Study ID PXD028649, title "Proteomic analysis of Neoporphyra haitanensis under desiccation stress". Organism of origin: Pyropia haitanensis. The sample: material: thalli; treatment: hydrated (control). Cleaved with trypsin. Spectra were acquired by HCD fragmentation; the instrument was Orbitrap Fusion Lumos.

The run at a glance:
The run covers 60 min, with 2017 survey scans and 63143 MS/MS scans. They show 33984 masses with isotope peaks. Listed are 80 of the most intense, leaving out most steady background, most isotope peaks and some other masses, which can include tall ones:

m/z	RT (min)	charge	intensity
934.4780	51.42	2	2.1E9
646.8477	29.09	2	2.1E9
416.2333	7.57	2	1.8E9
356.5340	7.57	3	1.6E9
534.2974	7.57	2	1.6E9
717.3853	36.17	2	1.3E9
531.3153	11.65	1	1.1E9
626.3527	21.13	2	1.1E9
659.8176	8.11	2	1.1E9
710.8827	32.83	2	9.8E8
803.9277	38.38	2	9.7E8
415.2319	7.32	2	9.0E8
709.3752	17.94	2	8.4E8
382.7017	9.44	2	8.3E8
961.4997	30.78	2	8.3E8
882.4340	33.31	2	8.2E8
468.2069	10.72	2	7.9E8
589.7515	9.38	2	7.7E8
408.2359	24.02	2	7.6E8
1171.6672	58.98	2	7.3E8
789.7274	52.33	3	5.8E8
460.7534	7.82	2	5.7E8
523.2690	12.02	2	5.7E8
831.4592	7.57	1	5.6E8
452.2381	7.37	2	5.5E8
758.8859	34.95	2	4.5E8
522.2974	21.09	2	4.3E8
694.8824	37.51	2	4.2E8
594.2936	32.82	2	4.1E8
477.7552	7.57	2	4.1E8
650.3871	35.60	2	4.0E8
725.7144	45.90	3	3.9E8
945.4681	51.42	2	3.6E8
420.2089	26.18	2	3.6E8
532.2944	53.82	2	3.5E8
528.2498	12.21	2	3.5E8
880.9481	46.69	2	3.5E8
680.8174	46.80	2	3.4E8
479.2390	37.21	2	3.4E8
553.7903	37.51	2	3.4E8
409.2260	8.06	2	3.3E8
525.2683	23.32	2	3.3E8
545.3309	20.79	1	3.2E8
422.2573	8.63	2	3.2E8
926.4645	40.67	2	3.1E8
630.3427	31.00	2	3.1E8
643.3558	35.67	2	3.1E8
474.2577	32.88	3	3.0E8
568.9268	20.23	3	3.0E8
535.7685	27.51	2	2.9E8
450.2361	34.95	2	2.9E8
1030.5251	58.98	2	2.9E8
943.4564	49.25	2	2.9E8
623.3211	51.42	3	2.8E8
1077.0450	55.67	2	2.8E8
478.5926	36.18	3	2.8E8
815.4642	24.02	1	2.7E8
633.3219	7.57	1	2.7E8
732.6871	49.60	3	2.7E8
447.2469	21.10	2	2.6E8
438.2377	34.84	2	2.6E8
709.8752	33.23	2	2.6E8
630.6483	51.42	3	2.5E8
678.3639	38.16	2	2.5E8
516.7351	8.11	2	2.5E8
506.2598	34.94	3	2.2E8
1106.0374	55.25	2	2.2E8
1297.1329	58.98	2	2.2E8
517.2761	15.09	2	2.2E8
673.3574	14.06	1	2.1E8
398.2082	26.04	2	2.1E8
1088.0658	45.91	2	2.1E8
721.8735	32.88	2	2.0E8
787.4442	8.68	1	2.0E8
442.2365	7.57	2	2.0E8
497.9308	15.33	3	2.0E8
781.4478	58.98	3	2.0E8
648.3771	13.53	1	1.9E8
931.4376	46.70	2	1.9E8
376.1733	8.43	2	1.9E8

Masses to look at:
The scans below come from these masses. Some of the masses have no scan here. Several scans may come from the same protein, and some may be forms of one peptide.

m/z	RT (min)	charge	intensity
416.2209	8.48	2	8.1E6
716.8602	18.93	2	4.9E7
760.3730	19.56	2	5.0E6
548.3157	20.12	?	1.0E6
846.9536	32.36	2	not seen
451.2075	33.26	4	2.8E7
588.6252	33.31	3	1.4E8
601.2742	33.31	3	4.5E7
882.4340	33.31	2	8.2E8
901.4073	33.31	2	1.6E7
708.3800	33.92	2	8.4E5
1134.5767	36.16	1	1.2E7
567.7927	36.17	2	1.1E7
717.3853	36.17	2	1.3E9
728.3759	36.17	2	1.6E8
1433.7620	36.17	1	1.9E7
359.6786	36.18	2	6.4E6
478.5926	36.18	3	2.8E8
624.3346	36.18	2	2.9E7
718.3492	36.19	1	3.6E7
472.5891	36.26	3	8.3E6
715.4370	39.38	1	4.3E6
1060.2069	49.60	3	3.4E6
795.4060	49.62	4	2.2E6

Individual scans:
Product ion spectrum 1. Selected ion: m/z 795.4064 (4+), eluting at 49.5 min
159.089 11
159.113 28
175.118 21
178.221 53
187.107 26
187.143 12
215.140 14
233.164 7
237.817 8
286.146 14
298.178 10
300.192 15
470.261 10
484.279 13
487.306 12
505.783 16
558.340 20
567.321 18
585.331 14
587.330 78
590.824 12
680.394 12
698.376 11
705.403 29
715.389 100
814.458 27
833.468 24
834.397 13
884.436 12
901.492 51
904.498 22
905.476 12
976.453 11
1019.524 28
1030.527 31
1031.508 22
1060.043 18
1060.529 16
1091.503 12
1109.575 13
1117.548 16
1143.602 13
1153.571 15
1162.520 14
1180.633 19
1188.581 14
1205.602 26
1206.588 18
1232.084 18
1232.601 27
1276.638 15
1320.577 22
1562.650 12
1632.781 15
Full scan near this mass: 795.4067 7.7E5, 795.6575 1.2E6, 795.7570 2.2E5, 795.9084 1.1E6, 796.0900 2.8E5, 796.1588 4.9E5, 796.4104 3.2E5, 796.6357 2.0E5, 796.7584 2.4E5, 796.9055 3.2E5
Putative peptide: SVITTTISAADAAGRFPSSSDLESVQGNIQR
Certainty: 90%
From: R-phycoerythrin alpha chain (cpeA, O20206, Pyropia yezoensis)
Annotation: y1 (175.118) | y5 (587.330) | y6 (715.389) | y7 (814.458) | y8 (901.492) | y9 (1030.527) | y10 (1143.602) | y20(2+) (1060.043) | y21(2+) (1117.548) | y23(2+) (1188.581) | y24(2+) (1232.084) | b2 (187.107) | b3 (300.192) | b25(2+) (1232.601) | y2-NH3 (286.146) | b5-H2O (484.279) | b6-H2O (585.331) | a2 (159.113) | internal IT-CO (187.143) | internal IT (215.140)

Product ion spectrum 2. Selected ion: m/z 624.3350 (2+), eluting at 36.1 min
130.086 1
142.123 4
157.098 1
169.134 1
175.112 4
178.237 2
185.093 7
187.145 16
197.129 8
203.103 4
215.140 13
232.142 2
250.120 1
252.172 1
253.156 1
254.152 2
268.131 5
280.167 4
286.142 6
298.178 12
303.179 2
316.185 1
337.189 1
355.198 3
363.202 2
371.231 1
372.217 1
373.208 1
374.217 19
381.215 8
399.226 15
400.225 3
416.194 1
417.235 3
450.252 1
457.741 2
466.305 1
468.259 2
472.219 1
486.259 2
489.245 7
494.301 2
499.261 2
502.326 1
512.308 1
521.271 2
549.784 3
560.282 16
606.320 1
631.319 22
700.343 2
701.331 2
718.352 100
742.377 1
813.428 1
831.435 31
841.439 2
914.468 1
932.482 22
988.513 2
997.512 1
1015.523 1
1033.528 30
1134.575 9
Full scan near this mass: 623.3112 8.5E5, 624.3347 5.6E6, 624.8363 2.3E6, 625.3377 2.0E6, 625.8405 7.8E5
Putative peptide: ITTTISAADAAGR
Certainty: 99%
From: R-phycoerythrin alpha chain (cpeA, O20206, Pyropia yezoensis)
Annotation: y2 (232.142) | y3 (303.179) | y4 (374.217) | y5 (489.245) | y6 (560.282) | y7 (631.319) | y8 (718.352) | y9 (831.435) | y10 (932.482) | y11 (1033.528) | y12 (1134.575) | b2 (215.140) | b3 (316.185) | b4 (417.235) | y5-NH3 (472.219) | y8-H2O (700.343) | y8-NH3 (701.331) | y9-H2O (813.428) | y10-H2O (914.468) | y10-H2O(2+) (457.741) | y11-H2O (1015.523) | b2-H2O (197.129) | b3-H2O (298.178) | b4-H2O (399.226) | b5-H2O (512.308) | a2 (187.145) | internal TT-H2O (185.093) | internal TT (203.103) | internal TISA (373.208)

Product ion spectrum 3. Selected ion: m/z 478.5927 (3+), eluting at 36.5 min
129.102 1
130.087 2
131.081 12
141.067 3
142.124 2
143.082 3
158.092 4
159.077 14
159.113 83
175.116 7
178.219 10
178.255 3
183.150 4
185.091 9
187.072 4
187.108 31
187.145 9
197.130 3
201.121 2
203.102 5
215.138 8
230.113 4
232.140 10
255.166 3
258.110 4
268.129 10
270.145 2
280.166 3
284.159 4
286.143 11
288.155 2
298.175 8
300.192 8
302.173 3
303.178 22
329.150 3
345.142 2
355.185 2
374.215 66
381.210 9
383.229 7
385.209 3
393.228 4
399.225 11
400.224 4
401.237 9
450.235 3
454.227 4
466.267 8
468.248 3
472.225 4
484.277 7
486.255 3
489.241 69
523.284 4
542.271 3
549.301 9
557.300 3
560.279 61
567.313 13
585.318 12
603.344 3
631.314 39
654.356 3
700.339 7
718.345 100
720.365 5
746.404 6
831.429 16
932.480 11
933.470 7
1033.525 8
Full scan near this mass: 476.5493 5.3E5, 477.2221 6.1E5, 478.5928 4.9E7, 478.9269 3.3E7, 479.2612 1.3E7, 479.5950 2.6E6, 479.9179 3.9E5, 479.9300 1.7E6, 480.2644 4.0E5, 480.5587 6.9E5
Relative to scan 2, this peptide measures about 186.10 Da heavier. The two peak together, so the shorter may have broken off the longer in the ion source. Shared peaks include scan 2's y4, y5, y6, y7, y8, y9, y10 and y11. Shifted by that mass: that scan's b2 to 401.237 (b4 here).
Putative peptide: SVITTTISAADAAGR
Certainty: 99%
From: R-phycoerythrin alpha chain (cpeA, O20206, Pyropia yezoensis)
Annotation: y1 (175.116) | y2 (232.140) | y3 (303.178) | y4 (374.215) | y5 (489.241) | y6 (560.279) | y7 (631.314) | y8 (718.345) | y9 (831.429) | y10 (932.480) | y11 (1033.525) | b2 (187.108) | b3 (300.192) | b4 (401.237) | y1-NH3 (158.092) | y6-H2O (542.271) | y8-H2O (700.339) | b4-H2O (383.229) | b5-H2O (484.277) | b6-H2O (585.318) | a2 (159.113) | internal SA-CO (131.081) | internal SA-H2O (141.067) | internal AA (143.082) | internal SA (159.077) | internal TT-H2O (185.091) | internal AD (187.072) | internal IT-CO (187.145) | internal IT-H2O (197.130) | internal IS (201.121) | internal TT (203.102) | internal IT (215.138) | internal SAA (230.113) | internal AAD (258.110) | internal TIS-H2O (284.159) | internal TIS (302.173) | internal SAAD (345.142)

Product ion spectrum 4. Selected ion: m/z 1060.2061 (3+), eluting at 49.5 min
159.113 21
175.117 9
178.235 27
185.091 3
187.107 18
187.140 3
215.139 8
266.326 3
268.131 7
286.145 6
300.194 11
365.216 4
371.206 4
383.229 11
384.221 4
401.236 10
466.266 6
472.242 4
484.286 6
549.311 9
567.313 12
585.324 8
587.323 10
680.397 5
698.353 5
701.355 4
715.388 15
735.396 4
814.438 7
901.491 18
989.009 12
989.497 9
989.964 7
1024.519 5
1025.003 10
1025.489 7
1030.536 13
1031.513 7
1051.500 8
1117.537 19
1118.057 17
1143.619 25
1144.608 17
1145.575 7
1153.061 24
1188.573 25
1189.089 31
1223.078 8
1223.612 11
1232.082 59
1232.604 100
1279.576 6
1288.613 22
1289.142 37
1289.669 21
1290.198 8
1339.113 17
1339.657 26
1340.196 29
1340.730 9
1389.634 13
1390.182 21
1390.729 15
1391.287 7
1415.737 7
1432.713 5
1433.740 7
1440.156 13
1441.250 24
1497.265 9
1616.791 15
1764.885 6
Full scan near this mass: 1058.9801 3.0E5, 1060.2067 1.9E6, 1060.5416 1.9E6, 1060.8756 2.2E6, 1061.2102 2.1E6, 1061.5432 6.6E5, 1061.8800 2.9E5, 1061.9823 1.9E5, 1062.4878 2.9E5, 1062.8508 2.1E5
The same neutral mass as scan 1, at another charge and at about the same time. Shared peaks include that scan's y5, y6, y8, y9, y10, y21(2+), y23(2+) and y24(2+).
Putative peptide: SVITTTISAADAAGRFPSSSDLESVQGNIQR
Certainty: 99%
From: R-phycoerythrin alpha chain (cpeA, O20206, Pyropia yezoensis)
Annotation: y1 (175.117) | y5 (587.323) | y6 (715.388) | y7 (814.438) | y8 (901.491) | y9 (1030.536) | y10 (1143.619) | y13 (1432.713) | y15 (1616.791) | y18(2+) (989.009) | y19(2+) (1024.519) | y21(2+) (1117.537) | y22(2+) (1153.061) | y23(2+) (1188.573) | y24(2+) (1232.082) | b2 (187.107) | b3 (300.194) | b4 (401.236) | b15 (1415.737) | b25(2+) (1232.604) | y2-NH3 (286.145) | y6-NH3 (698.353) | y20-NH3(2+) (1051.500) | y24-H2O(2+) (1223.078) | b4-H2O (383.229) | b5-H2O (484.286) | b6-H2O (585.324) | b25-H2O(2+) (1223.612) | a2 (159.113) | internal PS (185.091) | internal IT (215.139)

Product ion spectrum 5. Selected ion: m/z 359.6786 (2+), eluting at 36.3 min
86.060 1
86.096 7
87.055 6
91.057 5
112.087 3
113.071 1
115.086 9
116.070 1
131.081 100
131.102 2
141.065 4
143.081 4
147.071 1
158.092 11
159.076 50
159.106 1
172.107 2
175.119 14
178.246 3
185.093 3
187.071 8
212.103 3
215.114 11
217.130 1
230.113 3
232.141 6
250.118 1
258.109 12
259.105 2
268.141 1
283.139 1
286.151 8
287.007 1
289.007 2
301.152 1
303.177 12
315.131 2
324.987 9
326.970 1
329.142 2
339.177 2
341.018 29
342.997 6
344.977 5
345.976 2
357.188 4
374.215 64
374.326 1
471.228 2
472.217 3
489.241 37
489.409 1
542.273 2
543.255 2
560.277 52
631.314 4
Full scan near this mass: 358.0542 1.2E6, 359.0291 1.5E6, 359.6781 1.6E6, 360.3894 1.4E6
Against scan 2, this peptide measures about 529.31 Da lighter. The two peak together, so the shorter may have broken off the longer in the ion source. Recurring here: scan 2's y2, y3, y4, y5, y6 and y7.
Putative peptide: SAADAAGR
Certainty: 99%
From: R-phycoerythrin alpha chain (cpeA, O20206, Pyropia yezoensis)
Annotation: y1 (175.119) | y2 (232.141) | y3 (303.177) | y4 (374.215) | y5 (489.241) | y6 (560.277) | y7 (631.314) | b2 (159.076) | b3 (230.113) | y1-NH3 (158.092) | y2-NH3 (215.114) | y3-NH3 (286.151) | y4-NH3 (357.188) | y5-H2O (471.228) | y5-NH3 (472.217) | y6-H2O (542.273) | y6-NH3 (543.255) | b2-H2O (141.065) | b3-H2O (212.103) | a2 (131.081) | internal AA-CO (115.086) | internal AA (143.081) | internal AD (187.071) | internal AAD (258.109) | internal DAAG (315.131) | imm. R-NH3 (112.087)

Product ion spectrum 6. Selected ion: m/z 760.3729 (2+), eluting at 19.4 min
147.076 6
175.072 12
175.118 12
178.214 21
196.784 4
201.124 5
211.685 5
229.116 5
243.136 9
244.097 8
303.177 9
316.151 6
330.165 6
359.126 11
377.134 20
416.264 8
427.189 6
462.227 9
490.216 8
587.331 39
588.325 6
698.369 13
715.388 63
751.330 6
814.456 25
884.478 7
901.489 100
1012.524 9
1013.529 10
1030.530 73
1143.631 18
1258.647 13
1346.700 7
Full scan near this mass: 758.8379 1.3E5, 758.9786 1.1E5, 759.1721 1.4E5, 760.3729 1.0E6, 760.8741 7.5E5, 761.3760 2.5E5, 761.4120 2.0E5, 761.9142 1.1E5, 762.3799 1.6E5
Relative to scan 4, this peptide measures about 1658.87 Da lighter. Recurring here: scan 4's y1, y5, y6, y7, y8, y9 and y10.
Putative peptide: SSSDLESVQGNIQR
Certainty: 99%
From: R-phycoerythrin alpha chain (cpeA, O20206, Pyropia yezoensis)
Annotation: y1 (175.118) | y2 (303.177) | y3 (416.264) | y5 (587.331) | y6 (715.388) | y7 (814.456) | y8 (901.489) | y9 (1030.530) | y10 (1143.631) | y11 (1258.647) | b2 (175.072) | b4 (377.134) | b5 (490.216) | y6-NH3 (698.369) | y9-H2O (1012.524) | b3-H2O (244.097) | b4-H2O (359.126) | a2 (147.076) | internal LE (243.136) | internal SDL (316.151) | y9-H2O iso1 (1013.529)

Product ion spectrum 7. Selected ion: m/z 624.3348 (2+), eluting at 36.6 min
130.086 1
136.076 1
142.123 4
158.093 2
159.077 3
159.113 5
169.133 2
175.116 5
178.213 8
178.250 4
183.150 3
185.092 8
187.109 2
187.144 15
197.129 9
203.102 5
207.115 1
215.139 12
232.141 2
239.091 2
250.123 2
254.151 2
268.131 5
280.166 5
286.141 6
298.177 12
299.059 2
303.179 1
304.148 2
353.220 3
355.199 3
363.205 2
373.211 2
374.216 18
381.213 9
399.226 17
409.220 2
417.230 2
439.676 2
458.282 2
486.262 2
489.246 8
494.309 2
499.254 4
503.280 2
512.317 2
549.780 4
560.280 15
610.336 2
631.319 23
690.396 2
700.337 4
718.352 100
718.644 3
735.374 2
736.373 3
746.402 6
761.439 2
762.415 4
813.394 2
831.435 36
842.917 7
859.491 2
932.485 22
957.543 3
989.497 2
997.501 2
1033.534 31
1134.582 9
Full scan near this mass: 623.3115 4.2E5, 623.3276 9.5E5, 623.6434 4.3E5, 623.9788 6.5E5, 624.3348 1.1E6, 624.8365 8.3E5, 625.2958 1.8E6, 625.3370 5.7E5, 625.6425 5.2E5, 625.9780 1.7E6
Same precursor as scan 2. The peaks in common include that scan's y5, y6, y7, y8, y9, y10, y11 and y12.
Putative peptide: ITTTISAADAAGR
Certainty: 99%
From: R-phycoerythrin alpha chain (cpeA, O20206, Pyropia yezoensis)
Annotation: y2 (232.141) | y3 (303.179) | y4 (374.216) | y5 (489.246) | y6 (560.280) | y7 (631.319) | y8 (718.352) | y9 (831.435) | y10 (932.485) | y11 (1033.534) | y12 (1134.582) | b2 (215.139) | y1-NH3 (158.093) | y8-H2O (700.337) | b2-H2O (197.129) | b3-H2O (298.177) | b4-H2O (399.226) | a2 (187.144) | internal SA (159.077) | internal TT-H2O (185.092) | internal TT (203.102) | internal TISA (373.211)

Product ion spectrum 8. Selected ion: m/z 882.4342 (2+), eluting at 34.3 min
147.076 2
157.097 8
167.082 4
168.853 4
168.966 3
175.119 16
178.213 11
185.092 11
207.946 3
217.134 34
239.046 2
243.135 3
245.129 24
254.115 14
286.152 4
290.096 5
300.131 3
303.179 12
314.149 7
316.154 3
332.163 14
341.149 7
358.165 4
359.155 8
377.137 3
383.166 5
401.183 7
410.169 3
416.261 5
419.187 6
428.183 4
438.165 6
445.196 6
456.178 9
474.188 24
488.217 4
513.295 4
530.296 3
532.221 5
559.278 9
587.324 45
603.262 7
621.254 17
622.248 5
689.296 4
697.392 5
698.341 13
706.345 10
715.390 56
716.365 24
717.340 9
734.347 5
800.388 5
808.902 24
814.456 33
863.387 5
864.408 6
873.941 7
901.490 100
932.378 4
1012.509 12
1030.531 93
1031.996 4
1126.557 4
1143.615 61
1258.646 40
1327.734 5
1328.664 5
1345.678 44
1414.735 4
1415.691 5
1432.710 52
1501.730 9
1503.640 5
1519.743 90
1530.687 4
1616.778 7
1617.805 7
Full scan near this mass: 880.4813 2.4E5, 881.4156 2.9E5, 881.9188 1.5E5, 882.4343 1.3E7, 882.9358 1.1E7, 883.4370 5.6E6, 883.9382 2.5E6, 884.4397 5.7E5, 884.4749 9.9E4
Compared with scan 6, this peptide measures about 244.12 Da heavier. Shared peaks include scan 6's y3, y5, y6, y7, y8, y9, y10 and y11. Shifted by that mass: that scan's b4 to 621.254 (b6 here), b5 to 734.347 (b7 here).
Putative peptide: FPSSSDLESVQGNIQR
Certainty: 99%
From: R-phycoerythrin alpha chain (cpeA, O20206, Pyropia yezoensis)
Annotation: y1 (175.119) | y2 (303.179) | y3 (416.261) | y5 (587.324) | y6 (715.390) | y7 (814.456) | y8 (901.490) | y9 (1030.531) | y10 (1143.615) | y11 (1258.646) | y12 (1345.678) | y13 (1432.710) | y14 (1519.743) | y15 (1616.778) | y15(2+) (808.902) | b2 (245.129) | b3 (332.163) | b6 (621.254) | b7 (734.347) | b8 (863.387) | y2-NH3 (286.152) | y9-H2O (1012.509) | y12-NH3 (1328.664) | y13-NH3 (1415.691) | y14-H2O (1501.730) | y15-NH3(2+) (800.388) | b3-H2O (314.149) | b4-H2O (401.183) | b5-H2O (488.217) | a2 (217.134) | a7 (706.345) | internal PS-CO (157.097) | internal PS-H2O (167.082) | internal PS (185.092) | internal LE (243.135) | internal QGN (300.131) | internal SDL (316.154) | internal DLE (358.165) | internal PSSS (359.155) | internal SDLE (445.196) | internal PSSSD (474.188)

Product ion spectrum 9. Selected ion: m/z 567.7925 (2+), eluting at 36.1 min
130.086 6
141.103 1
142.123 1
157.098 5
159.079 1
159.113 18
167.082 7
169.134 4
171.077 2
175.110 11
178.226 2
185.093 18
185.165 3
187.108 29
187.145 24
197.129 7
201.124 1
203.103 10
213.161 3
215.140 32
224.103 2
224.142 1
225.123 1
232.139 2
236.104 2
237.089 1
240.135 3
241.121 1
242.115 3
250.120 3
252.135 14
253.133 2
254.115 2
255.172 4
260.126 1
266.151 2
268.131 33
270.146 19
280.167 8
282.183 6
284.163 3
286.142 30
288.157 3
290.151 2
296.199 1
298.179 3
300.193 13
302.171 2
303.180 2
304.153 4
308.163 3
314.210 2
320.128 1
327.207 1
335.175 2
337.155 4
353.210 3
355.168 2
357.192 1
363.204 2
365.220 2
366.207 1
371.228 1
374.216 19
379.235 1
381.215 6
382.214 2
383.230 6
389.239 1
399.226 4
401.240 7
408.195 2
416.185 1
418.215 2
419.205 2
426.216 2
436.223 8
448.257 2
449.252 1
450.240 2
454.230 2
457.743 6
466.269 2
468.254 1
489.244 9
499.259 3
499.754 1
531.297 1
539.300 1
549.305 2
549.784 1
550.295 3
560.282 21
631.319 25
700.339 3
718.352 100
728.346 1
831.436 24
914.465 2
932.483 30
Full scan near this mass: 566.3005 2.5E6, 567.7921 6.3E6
Relative to scan 7, this peptide measures about 113.08 Da lighter. The two peak together, so the shorter may have broken off the longer in the ion source. Recurring here: scan 7's y3, y4, y5, y6, y7, y8, y9 and y10.
Putative peptide: TTTISAADAAGR
Certainty: 99%
From: R-phycoerythrin alpha chain (cpeA, O20206, Pyropia yezoensis)
Annotation: y2 (232.139) | y3 (303.180) | y4 (374.216) | y5 (489.244) | y6 (560.282) | y7 (631.319) | y8 (718.352) | y9 (831.436) | y10 (932.483) | b2 (203.103) | b3 (304.153) | y4-NH3 (357.192) | y8-H2O (700.339) | y10-H2O (914.465) | y10-H2O(2+) (457.743) | b2-H2O (185.093) | b3-H2O (286.142) | b4-H2O (399.226) | a2 (175.110) | internal TI-CO (187.145) | internal TI-H2O (197.129) | internal IS (201.124) | internal TI (215.140) | internal TIS-H2O (284.163) | internal TIS (302.171)

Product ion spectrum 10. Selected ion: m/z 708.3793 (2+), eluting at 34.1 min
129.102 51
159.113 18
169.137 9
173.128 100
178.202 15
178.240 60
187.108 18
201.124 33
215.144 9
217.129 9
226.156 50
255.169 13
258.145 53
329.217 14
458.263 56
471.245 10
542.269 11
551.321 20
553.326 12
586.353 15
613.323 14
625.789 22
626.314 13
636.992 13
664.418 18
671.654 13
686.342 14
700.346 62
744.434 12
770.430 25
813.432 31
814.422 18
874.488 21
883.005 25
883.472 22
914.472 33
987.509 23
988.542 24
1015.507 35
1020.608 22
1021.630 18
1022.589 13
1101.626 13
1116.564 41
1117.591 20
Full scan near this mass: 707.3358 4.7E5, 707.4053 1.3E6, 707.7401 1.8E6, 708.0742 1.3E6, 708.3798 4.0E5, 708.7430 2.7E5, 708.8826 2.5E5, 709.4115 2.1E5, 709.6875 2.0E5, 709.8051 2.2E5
Relative to scan 3, this peptide measures about 18.01 Da lighter. Shared peaks include scan 3's b2. Shifted by that mass: scan 3's y6 to 542.269, y8 to 700.346, y9 to 813.432, y10 to 914.472, y11 to 1015.507.
Putative peptide: SVITTTISAAD[Dehydrated]AAGR
Certainty: 80%
From: R-phycoerythrin alpha chain (cpeA, O20206, Pyropia yezoensis), if the peptide is right
Annotation: y6 (542.269) | y8 (700.346) | y9 (813.432) | y10 (914.472) | y11 (1015.507) | y12 (1116.564) | b2 (187.108) | b9 (874.488) | a2 (159.113)

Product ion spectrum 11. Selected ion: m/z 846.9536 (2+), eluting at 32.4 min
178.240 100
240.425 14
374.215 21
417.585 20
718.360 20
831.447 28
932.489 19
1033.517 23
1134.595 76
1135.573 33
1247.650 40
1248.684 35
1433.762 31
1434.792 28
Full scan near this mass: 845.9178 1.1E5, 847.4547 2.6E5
Compared with scan 3, the neutral mass is about 259.14 Da heavier. Recurring here: scan 3's y4, y8, y9, y10 and y11.
Putative peptide: MKSVITTTISAADAAGR
Certainty: 99%
From: R-phycoerythrin alpha chain (cpeA, O20206, Pyropia yezoensis)
Annotation: y4 (374.215) | y8 (718.360) | y9 (831.447) | y10 (932.489) | y11 (1033.517) | y12 (1134.595) | y13 (1247.650) | y15 (1433.762)

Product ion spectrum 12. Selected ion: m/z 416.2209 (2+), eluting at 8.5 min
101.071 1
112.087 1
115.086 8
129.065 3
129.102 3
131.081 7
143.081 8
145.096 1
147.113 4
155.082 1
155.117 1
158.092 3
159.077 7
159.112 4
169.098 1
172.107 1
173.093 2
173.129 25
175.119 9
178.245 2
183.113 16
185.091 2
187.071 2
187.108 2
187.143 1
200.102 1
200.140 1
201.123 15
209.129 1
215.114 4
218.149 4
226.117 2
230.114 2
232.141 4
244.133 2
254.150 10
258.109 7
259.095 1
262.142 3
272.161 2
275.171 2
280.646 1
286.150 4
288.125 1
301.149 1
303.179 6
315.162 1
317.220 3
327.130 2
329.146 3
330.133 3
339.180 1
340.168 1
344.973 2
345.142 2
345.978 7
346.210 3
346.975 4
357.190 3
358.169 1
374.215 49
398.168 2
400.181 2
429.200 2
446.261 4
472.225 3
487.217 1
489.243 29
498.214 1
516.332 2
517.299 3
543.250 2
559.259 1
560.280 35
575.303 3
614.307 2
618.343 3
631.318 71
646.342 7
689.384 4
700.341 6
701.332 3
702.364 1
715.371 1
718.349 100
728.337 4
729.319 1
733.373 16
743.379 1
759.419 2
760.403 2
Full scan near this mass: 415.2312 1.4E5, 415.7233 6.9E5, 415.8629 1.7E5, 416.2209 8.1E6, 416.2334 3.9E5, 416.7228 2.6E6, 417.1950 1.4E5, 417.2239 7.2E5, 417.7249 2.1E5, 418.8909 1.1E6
Against scan 5, the neutral mass is about 113.08 Da heavier. Recurring here: scan 5's y1, y2, y3, y4, y5, y6 and y7. Shifted by that mass: that scan's b2 to 272.161 (b3 here).
Putative peptide: ISAADAAGR
Certainty: 99%
From: R-phycoerythrin alpha chain (cpeA, O20206, Pyropia yezoensis)
Annotation: y1 (175.119) | y2 (232.141) | y3 (303.179) | y4 (374.215) | y5 (489.243) | y6 (560.280) | y6(2+) (280.646) | y7 (631.318) | y8 (718.349) | b2 (201.123) | b3 (272.161) | y1-NH3 (158.092) | y2-NH3 (215.114) | y3-NH3 (286.150) | y4-NH3 (357.190) | y6-NH3 (543.250) | y8-H2O (700.341) | b2-H2O (183.113) | b3-H2O (254.150) | a2 (173.129) | internal AG-CO (101.071) | internal AA-CO (115.086) | internal AG (129.065) | internal SA-CO (131.081) | internal AA (143.081) | internal SA (159.077) | internal AD (187.071) | internal AAG (200.102) | internal SAA (230.114) | internal AAD (258.109) | internal AADA (329.146) | internal SAAD (345.142) | imm. R-NH3 (112.087)

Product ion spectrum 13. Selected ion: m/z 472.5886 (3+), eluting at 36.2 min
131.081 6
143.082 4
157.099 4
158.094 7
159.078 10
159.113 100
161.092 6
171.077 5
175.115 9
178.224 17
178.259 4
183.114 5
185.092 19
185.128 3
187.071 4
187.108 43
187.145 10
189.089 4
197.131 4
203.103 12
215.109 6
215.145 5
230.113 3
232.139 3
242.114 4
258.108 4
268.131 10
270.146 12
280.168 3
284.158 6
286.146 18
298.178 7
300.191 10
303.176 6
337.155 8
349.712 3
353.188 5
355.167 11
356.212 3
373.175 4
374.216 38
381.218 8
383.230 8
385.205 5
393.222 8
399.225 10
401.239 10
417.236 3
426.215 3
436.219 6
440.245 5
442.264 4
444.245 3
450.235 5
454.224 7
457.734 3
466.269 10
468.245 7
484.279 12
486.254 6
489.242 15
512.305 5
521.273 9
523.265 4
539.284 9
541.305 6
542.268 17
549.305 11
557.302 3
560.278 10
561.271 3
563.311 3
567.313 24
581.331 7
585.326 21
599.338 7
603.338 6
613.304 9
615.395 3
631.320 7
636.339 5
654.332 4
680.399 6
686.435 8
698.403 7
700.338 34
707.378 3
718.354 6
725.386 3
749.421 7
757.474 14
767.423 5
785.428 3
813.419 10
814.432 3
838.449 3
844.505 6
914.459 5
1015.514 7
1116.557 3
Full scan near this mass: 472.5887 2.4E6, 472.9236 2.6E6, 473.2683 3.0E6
Putative peptide: SVITTT[Dehydrated]ISAADAAGR
Certainty: 40%
Lower-ranked matches: SVITTTIS[Dehydrated]AADAAGR [30%]; SVITT[Dehydrated]TISAADAAGR [20%]
These differ only in where the modification sits.
From: R-phycoerythrin alpha chain (cpeA, O20206, Pyropia yezoensis)
Annotation (top candidate): y2 (232.139) | y3 (303.176) | y4 (374.216) | y5 (489.242) | y6 (560.278) | y7 (631.320) | y8 (718.354) | y10 (914.459) | y10(2+) (457.734) | y11 (1015.514) | y12 (1116.557) | b2 (187.108) | b3 (300.191) | b4 (401.239) | b6 (585.326) | b7 (698.403) | b8 (785.428) | y1-NH3 (158.094) | y3-NH3 (286.146) | y6-H2O (542.268) | y7-H2O (613.304) | y8-H2O (700.338) | y9-H2O (813.419) | b4-H2O (383.230) | b5-H2O (484.279) | b6-H2O (567.313) | b7-H2O (680.399) | b8-H2O (767.423) | a2 (159.113) | internal SA-CO (131.081) | internal AA (143.082) | internal TT[Dehydrated]-CO (157.099) | internal SA (159.078) | internal TT[Dehydrated] (185.092) | internal AD (187.071) | internal TT (203.103) | internal SAA (230.113) | internal AAD (258.108) | internal T[Dehydrated]IS (284.158) | internal TT[Dehydrated]I (298.178) | internal TT[Dehydrated]IS (385.205) | internal ITTT[Dehydrated] (399.225)

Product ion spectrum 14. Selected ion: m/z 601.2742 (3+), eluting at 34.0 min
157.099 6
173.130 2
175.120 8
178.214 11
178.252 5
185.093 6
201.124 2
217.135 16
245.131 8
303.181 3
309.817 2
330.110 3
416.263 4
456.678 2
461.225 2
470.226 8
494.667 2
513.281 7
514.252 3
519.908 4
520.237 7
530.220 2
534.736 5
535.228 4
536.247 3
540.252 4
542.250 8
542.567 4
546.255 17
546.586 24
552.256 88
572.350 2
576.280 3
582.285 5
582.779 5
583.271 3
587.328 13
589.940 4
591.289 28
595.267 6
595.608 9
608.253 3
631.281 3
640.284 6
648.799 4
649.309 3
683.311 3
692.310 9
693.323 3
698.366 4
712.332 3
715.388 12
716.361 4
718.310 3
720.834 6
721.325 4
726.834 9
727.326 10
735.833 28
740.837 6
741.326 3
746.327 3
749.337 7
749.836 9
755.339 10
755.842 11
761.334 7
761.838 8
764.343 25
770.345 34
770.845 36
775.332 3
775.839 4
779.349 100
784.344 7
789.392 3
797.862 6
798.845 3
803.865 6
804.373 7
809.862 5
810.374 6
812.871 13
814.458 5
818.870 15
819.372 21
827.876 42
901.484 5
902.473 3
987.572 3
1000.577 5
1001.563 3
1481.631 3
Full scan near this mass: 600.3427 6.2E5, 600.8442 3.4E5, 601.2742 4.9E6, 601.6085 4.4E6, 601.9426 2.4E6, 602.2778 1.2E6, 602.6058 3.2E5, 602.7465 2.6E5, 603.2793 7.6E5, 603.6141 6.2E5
Relative to scan 8, the neutral mass is about 37.95 Da heavier. Recurring here: scan 8's b2, y1, y2, y3, y5, y6, y7 and y8. Shifted by that mass, divided by the ion's charge: that scan's y15(2+) to 827.876.
Putative peptide: FPSSSDLESVQGNIQR + a calcium ion in place of two protons (+37.947 Da) (site open)
Certainty: 90%
From: R-phycoerythrin alpha chain (cpeA, O20206, Pyropia yezoensis)
Annotation: y1 (175.120) | y2 (303.181) | y3 (416.263) | y5 (587.328) | y6 (715.388) | y7 (814.458) | y8 (901.484) | y9(2+) (534.736) | y10(2+) (591.289) | y11(2+) (648.799) | y12(2+) (692.310) | y13(2+) (735.833) | y14(2+) (779.349) | y15(2+) (827.876) | y15(3+) (552.256) | b2 (245.131) | y4-NH3 (513.281) | y6-NH3 (698.366) | y10-H2O(2+) (582.285) | y10-NH3(2+) (582.779) | y11-NH3(2+) (640.284) | y12-H2O(2+) (683.311) | y13-H2O(2+) (726.834) | y13-NH3(2+) (727.326) | y14-H2O(2+) (770.345) | y14-NH3(2+) (770.845) | y15-H2O(2+) (818.870) | y15-NH3(2+) (819.372) | b14-H2O (1481.631) | a2 (217.135) | precursor-H2O(3+) (595.267) | precursor-NH3(3+) (595.608) | internal PS-CO (157.099) | internal PS (185.093)

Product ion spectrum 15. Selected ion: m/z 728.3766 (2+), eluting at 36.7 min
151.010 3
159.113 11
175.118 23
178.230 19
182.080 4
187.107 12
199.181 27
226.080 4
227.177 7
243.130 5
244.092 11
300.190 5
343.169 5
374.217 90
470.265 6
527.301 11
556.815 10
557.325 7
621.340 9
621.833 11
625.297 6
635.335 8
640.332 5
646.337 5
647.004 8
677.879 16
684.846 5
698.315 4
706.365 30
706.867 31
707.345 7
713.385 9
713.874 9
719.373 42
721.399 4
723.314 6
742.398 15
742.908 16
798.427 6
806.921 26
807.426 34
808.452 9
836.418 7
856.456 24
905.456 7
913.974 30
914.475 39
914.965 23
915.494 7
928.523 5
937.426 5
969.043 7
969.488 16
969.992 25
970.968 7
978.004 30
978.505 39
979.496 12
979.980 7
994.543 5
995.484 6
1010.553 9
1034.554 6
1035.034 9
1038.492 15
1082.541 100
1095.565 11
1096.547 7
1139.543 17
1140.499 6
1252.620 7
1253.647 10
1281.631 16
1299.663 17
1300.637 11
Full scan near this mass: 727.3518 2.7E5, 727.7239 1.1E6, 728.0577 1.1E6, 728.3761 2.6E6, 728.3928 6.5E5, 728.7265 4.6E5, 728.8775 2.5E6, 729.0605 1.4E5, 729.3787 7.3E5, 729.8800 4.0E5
Putative peptide: not identified

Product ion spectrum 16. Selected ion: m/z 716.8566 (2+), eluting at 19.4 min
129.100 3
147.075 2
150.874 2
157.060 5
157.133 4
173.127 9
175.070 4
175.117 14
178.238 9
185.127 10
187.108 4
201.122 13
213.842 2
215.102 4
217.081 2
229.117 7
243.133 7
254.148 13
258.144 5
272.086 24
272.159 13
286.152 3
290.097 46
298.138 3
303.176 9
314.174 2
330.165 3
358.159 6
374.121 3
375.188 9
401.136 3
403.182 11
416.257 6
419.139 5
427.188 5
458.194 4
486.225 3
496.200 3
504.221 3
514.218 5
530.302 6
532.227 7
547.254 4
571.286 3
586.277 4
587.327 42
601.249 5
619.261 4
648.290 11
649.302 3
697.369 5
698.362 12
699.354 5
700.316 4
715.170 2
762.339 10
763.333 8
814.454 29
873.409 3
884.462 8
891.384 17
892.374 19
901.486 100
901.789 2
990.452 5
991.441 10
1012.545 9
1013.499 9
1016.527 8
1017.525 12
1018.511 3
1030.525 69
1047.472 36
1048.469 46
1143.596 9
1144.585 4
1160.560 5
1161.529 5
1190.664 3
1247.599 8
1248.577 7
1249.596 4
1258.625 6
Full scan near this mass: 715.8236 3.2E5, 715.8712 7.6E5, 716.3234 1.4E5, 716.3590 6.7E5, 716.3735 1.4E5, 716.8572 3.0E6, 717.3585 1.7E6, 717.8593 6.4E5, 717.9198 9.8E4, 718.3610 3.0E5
Relative to scan 6, the neutral mass is about 87.03 Da lighter. Shared peaks include that scan's y1, y2, y3, y5, y7, y8, y9 and y11. Moved by the same mass: that scan's b4 to 290.097 (b3 here), b5 to 403.182 (b4 here).
Putative peptide: SSDLESVQGNIQR
Certainty: 99%
From: R-phycoerythrin alpha chain (cpeA, O20206, Pyropia yezoensis)
Annotation: y1 (175.117) | y2 (303.176) | y3 (416.257) | y4 (530.302) | y5 (587.327) | y7 (814.454) | y8 (901.486) | y9 (1030.525) | y10 (1143.596) | y11 (1258.625) | b2 (175.070) | b3 (290.097) | b4 (403.182) | b5 (532.227) | b6 (619.261) | y2-NH3 (286.152) | y6-NH3 (698.362) | y8-NH3 (884.462) | y9-NH3 (1013.499) | b2-H2O (157.060) | b3-H2O (272.086) | b5-H2O (514.218) | b6-H2O (601.249) | b7-H2O (700.316) | a2 (147.075) | a4 (375.188) | internal SV (187.108) | internal DL-CO (201.122) | internal ES (217.081) | internal DL (229.117) | internal LE (243.133) | internal LES (330.165) | internal DLE (358.159)

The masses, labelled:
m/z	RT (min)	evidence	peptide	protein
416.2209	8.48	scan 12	ISAADAAGR	cpeA
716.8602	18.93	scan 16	SSDLESVQGNIQR	cpeA
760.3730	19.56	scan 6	SSSDLESVQGNIQR	cpeA
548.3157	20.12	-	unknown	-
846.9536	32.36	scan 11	MKSVITTTISAADAAGR	cpeA
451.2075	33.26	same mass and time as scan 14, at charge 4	FPSSSDLESVQGNIQR plus a calcium ion in place of two protons (+37.947 Da), site not determined	cpeA
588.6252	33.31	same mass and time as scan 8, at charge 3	FPSSSDLESVQGNIQR	cpeA
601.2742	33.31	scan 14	FPSSSDLESVQGNIQR with a calcium ion in place of two protons (+37.947 Da) (unlocalised)	cpeA
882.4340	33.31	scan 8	FPSSSDLESVQGNIQR	cpeA
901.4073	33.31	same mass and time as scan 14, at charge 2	FPSSSDLESVQGNIQR with a calcium ion in place of two protons (+37.947 Da) (unlocalised)	cpeA
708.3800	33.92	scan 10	SVITTTISAAD[Dehydrated]AAGR (uncertain)	cpeA, if the peptide is right
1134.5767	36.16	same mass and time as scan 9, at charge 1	TTTISAADAAGR	cpeA
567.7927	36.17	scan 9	TTTISAADAAGR	cpeA
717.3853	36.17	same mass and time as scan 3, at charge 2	SVITTTISAADAAGR	cpeA
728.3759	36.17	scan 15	unknown	-
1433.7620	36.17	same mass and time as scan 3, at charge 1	SVITTTISAADAAGR	cpeA
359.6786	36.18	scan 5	SAADAAGR	cpeA
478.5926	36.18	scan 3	SVITTTISAADAAGR	cpeA
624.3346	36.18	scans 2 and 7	ITTTISAADAAGR	cpeA
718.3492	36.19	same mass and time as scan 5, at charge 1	SAADAAGR	cpeA
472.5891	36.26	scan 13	SVITTT[Dehydrated]ISAADAAGR (site uncertain)	cpeA
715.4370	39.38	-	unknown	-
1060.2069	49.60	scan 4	SVITTTISAADAAGRFPSSSDLESVQGNIQR	cpeA
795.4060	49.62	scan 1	SVITTTISAADAAGRFPSSSDLESVQGNIQR	cpeA

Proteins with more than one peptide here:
- Scans 1, 2, 3, 4, 5, 6, 7, 8, 9, 11, 12, 13, 14 and 16: 10 peptides of R-phycoerythrin alpha chain (cpeA, O20206, Pyropia yezoensis). These scans cover residues 1-33 of its 164 residues. Scan 10 may belong here too.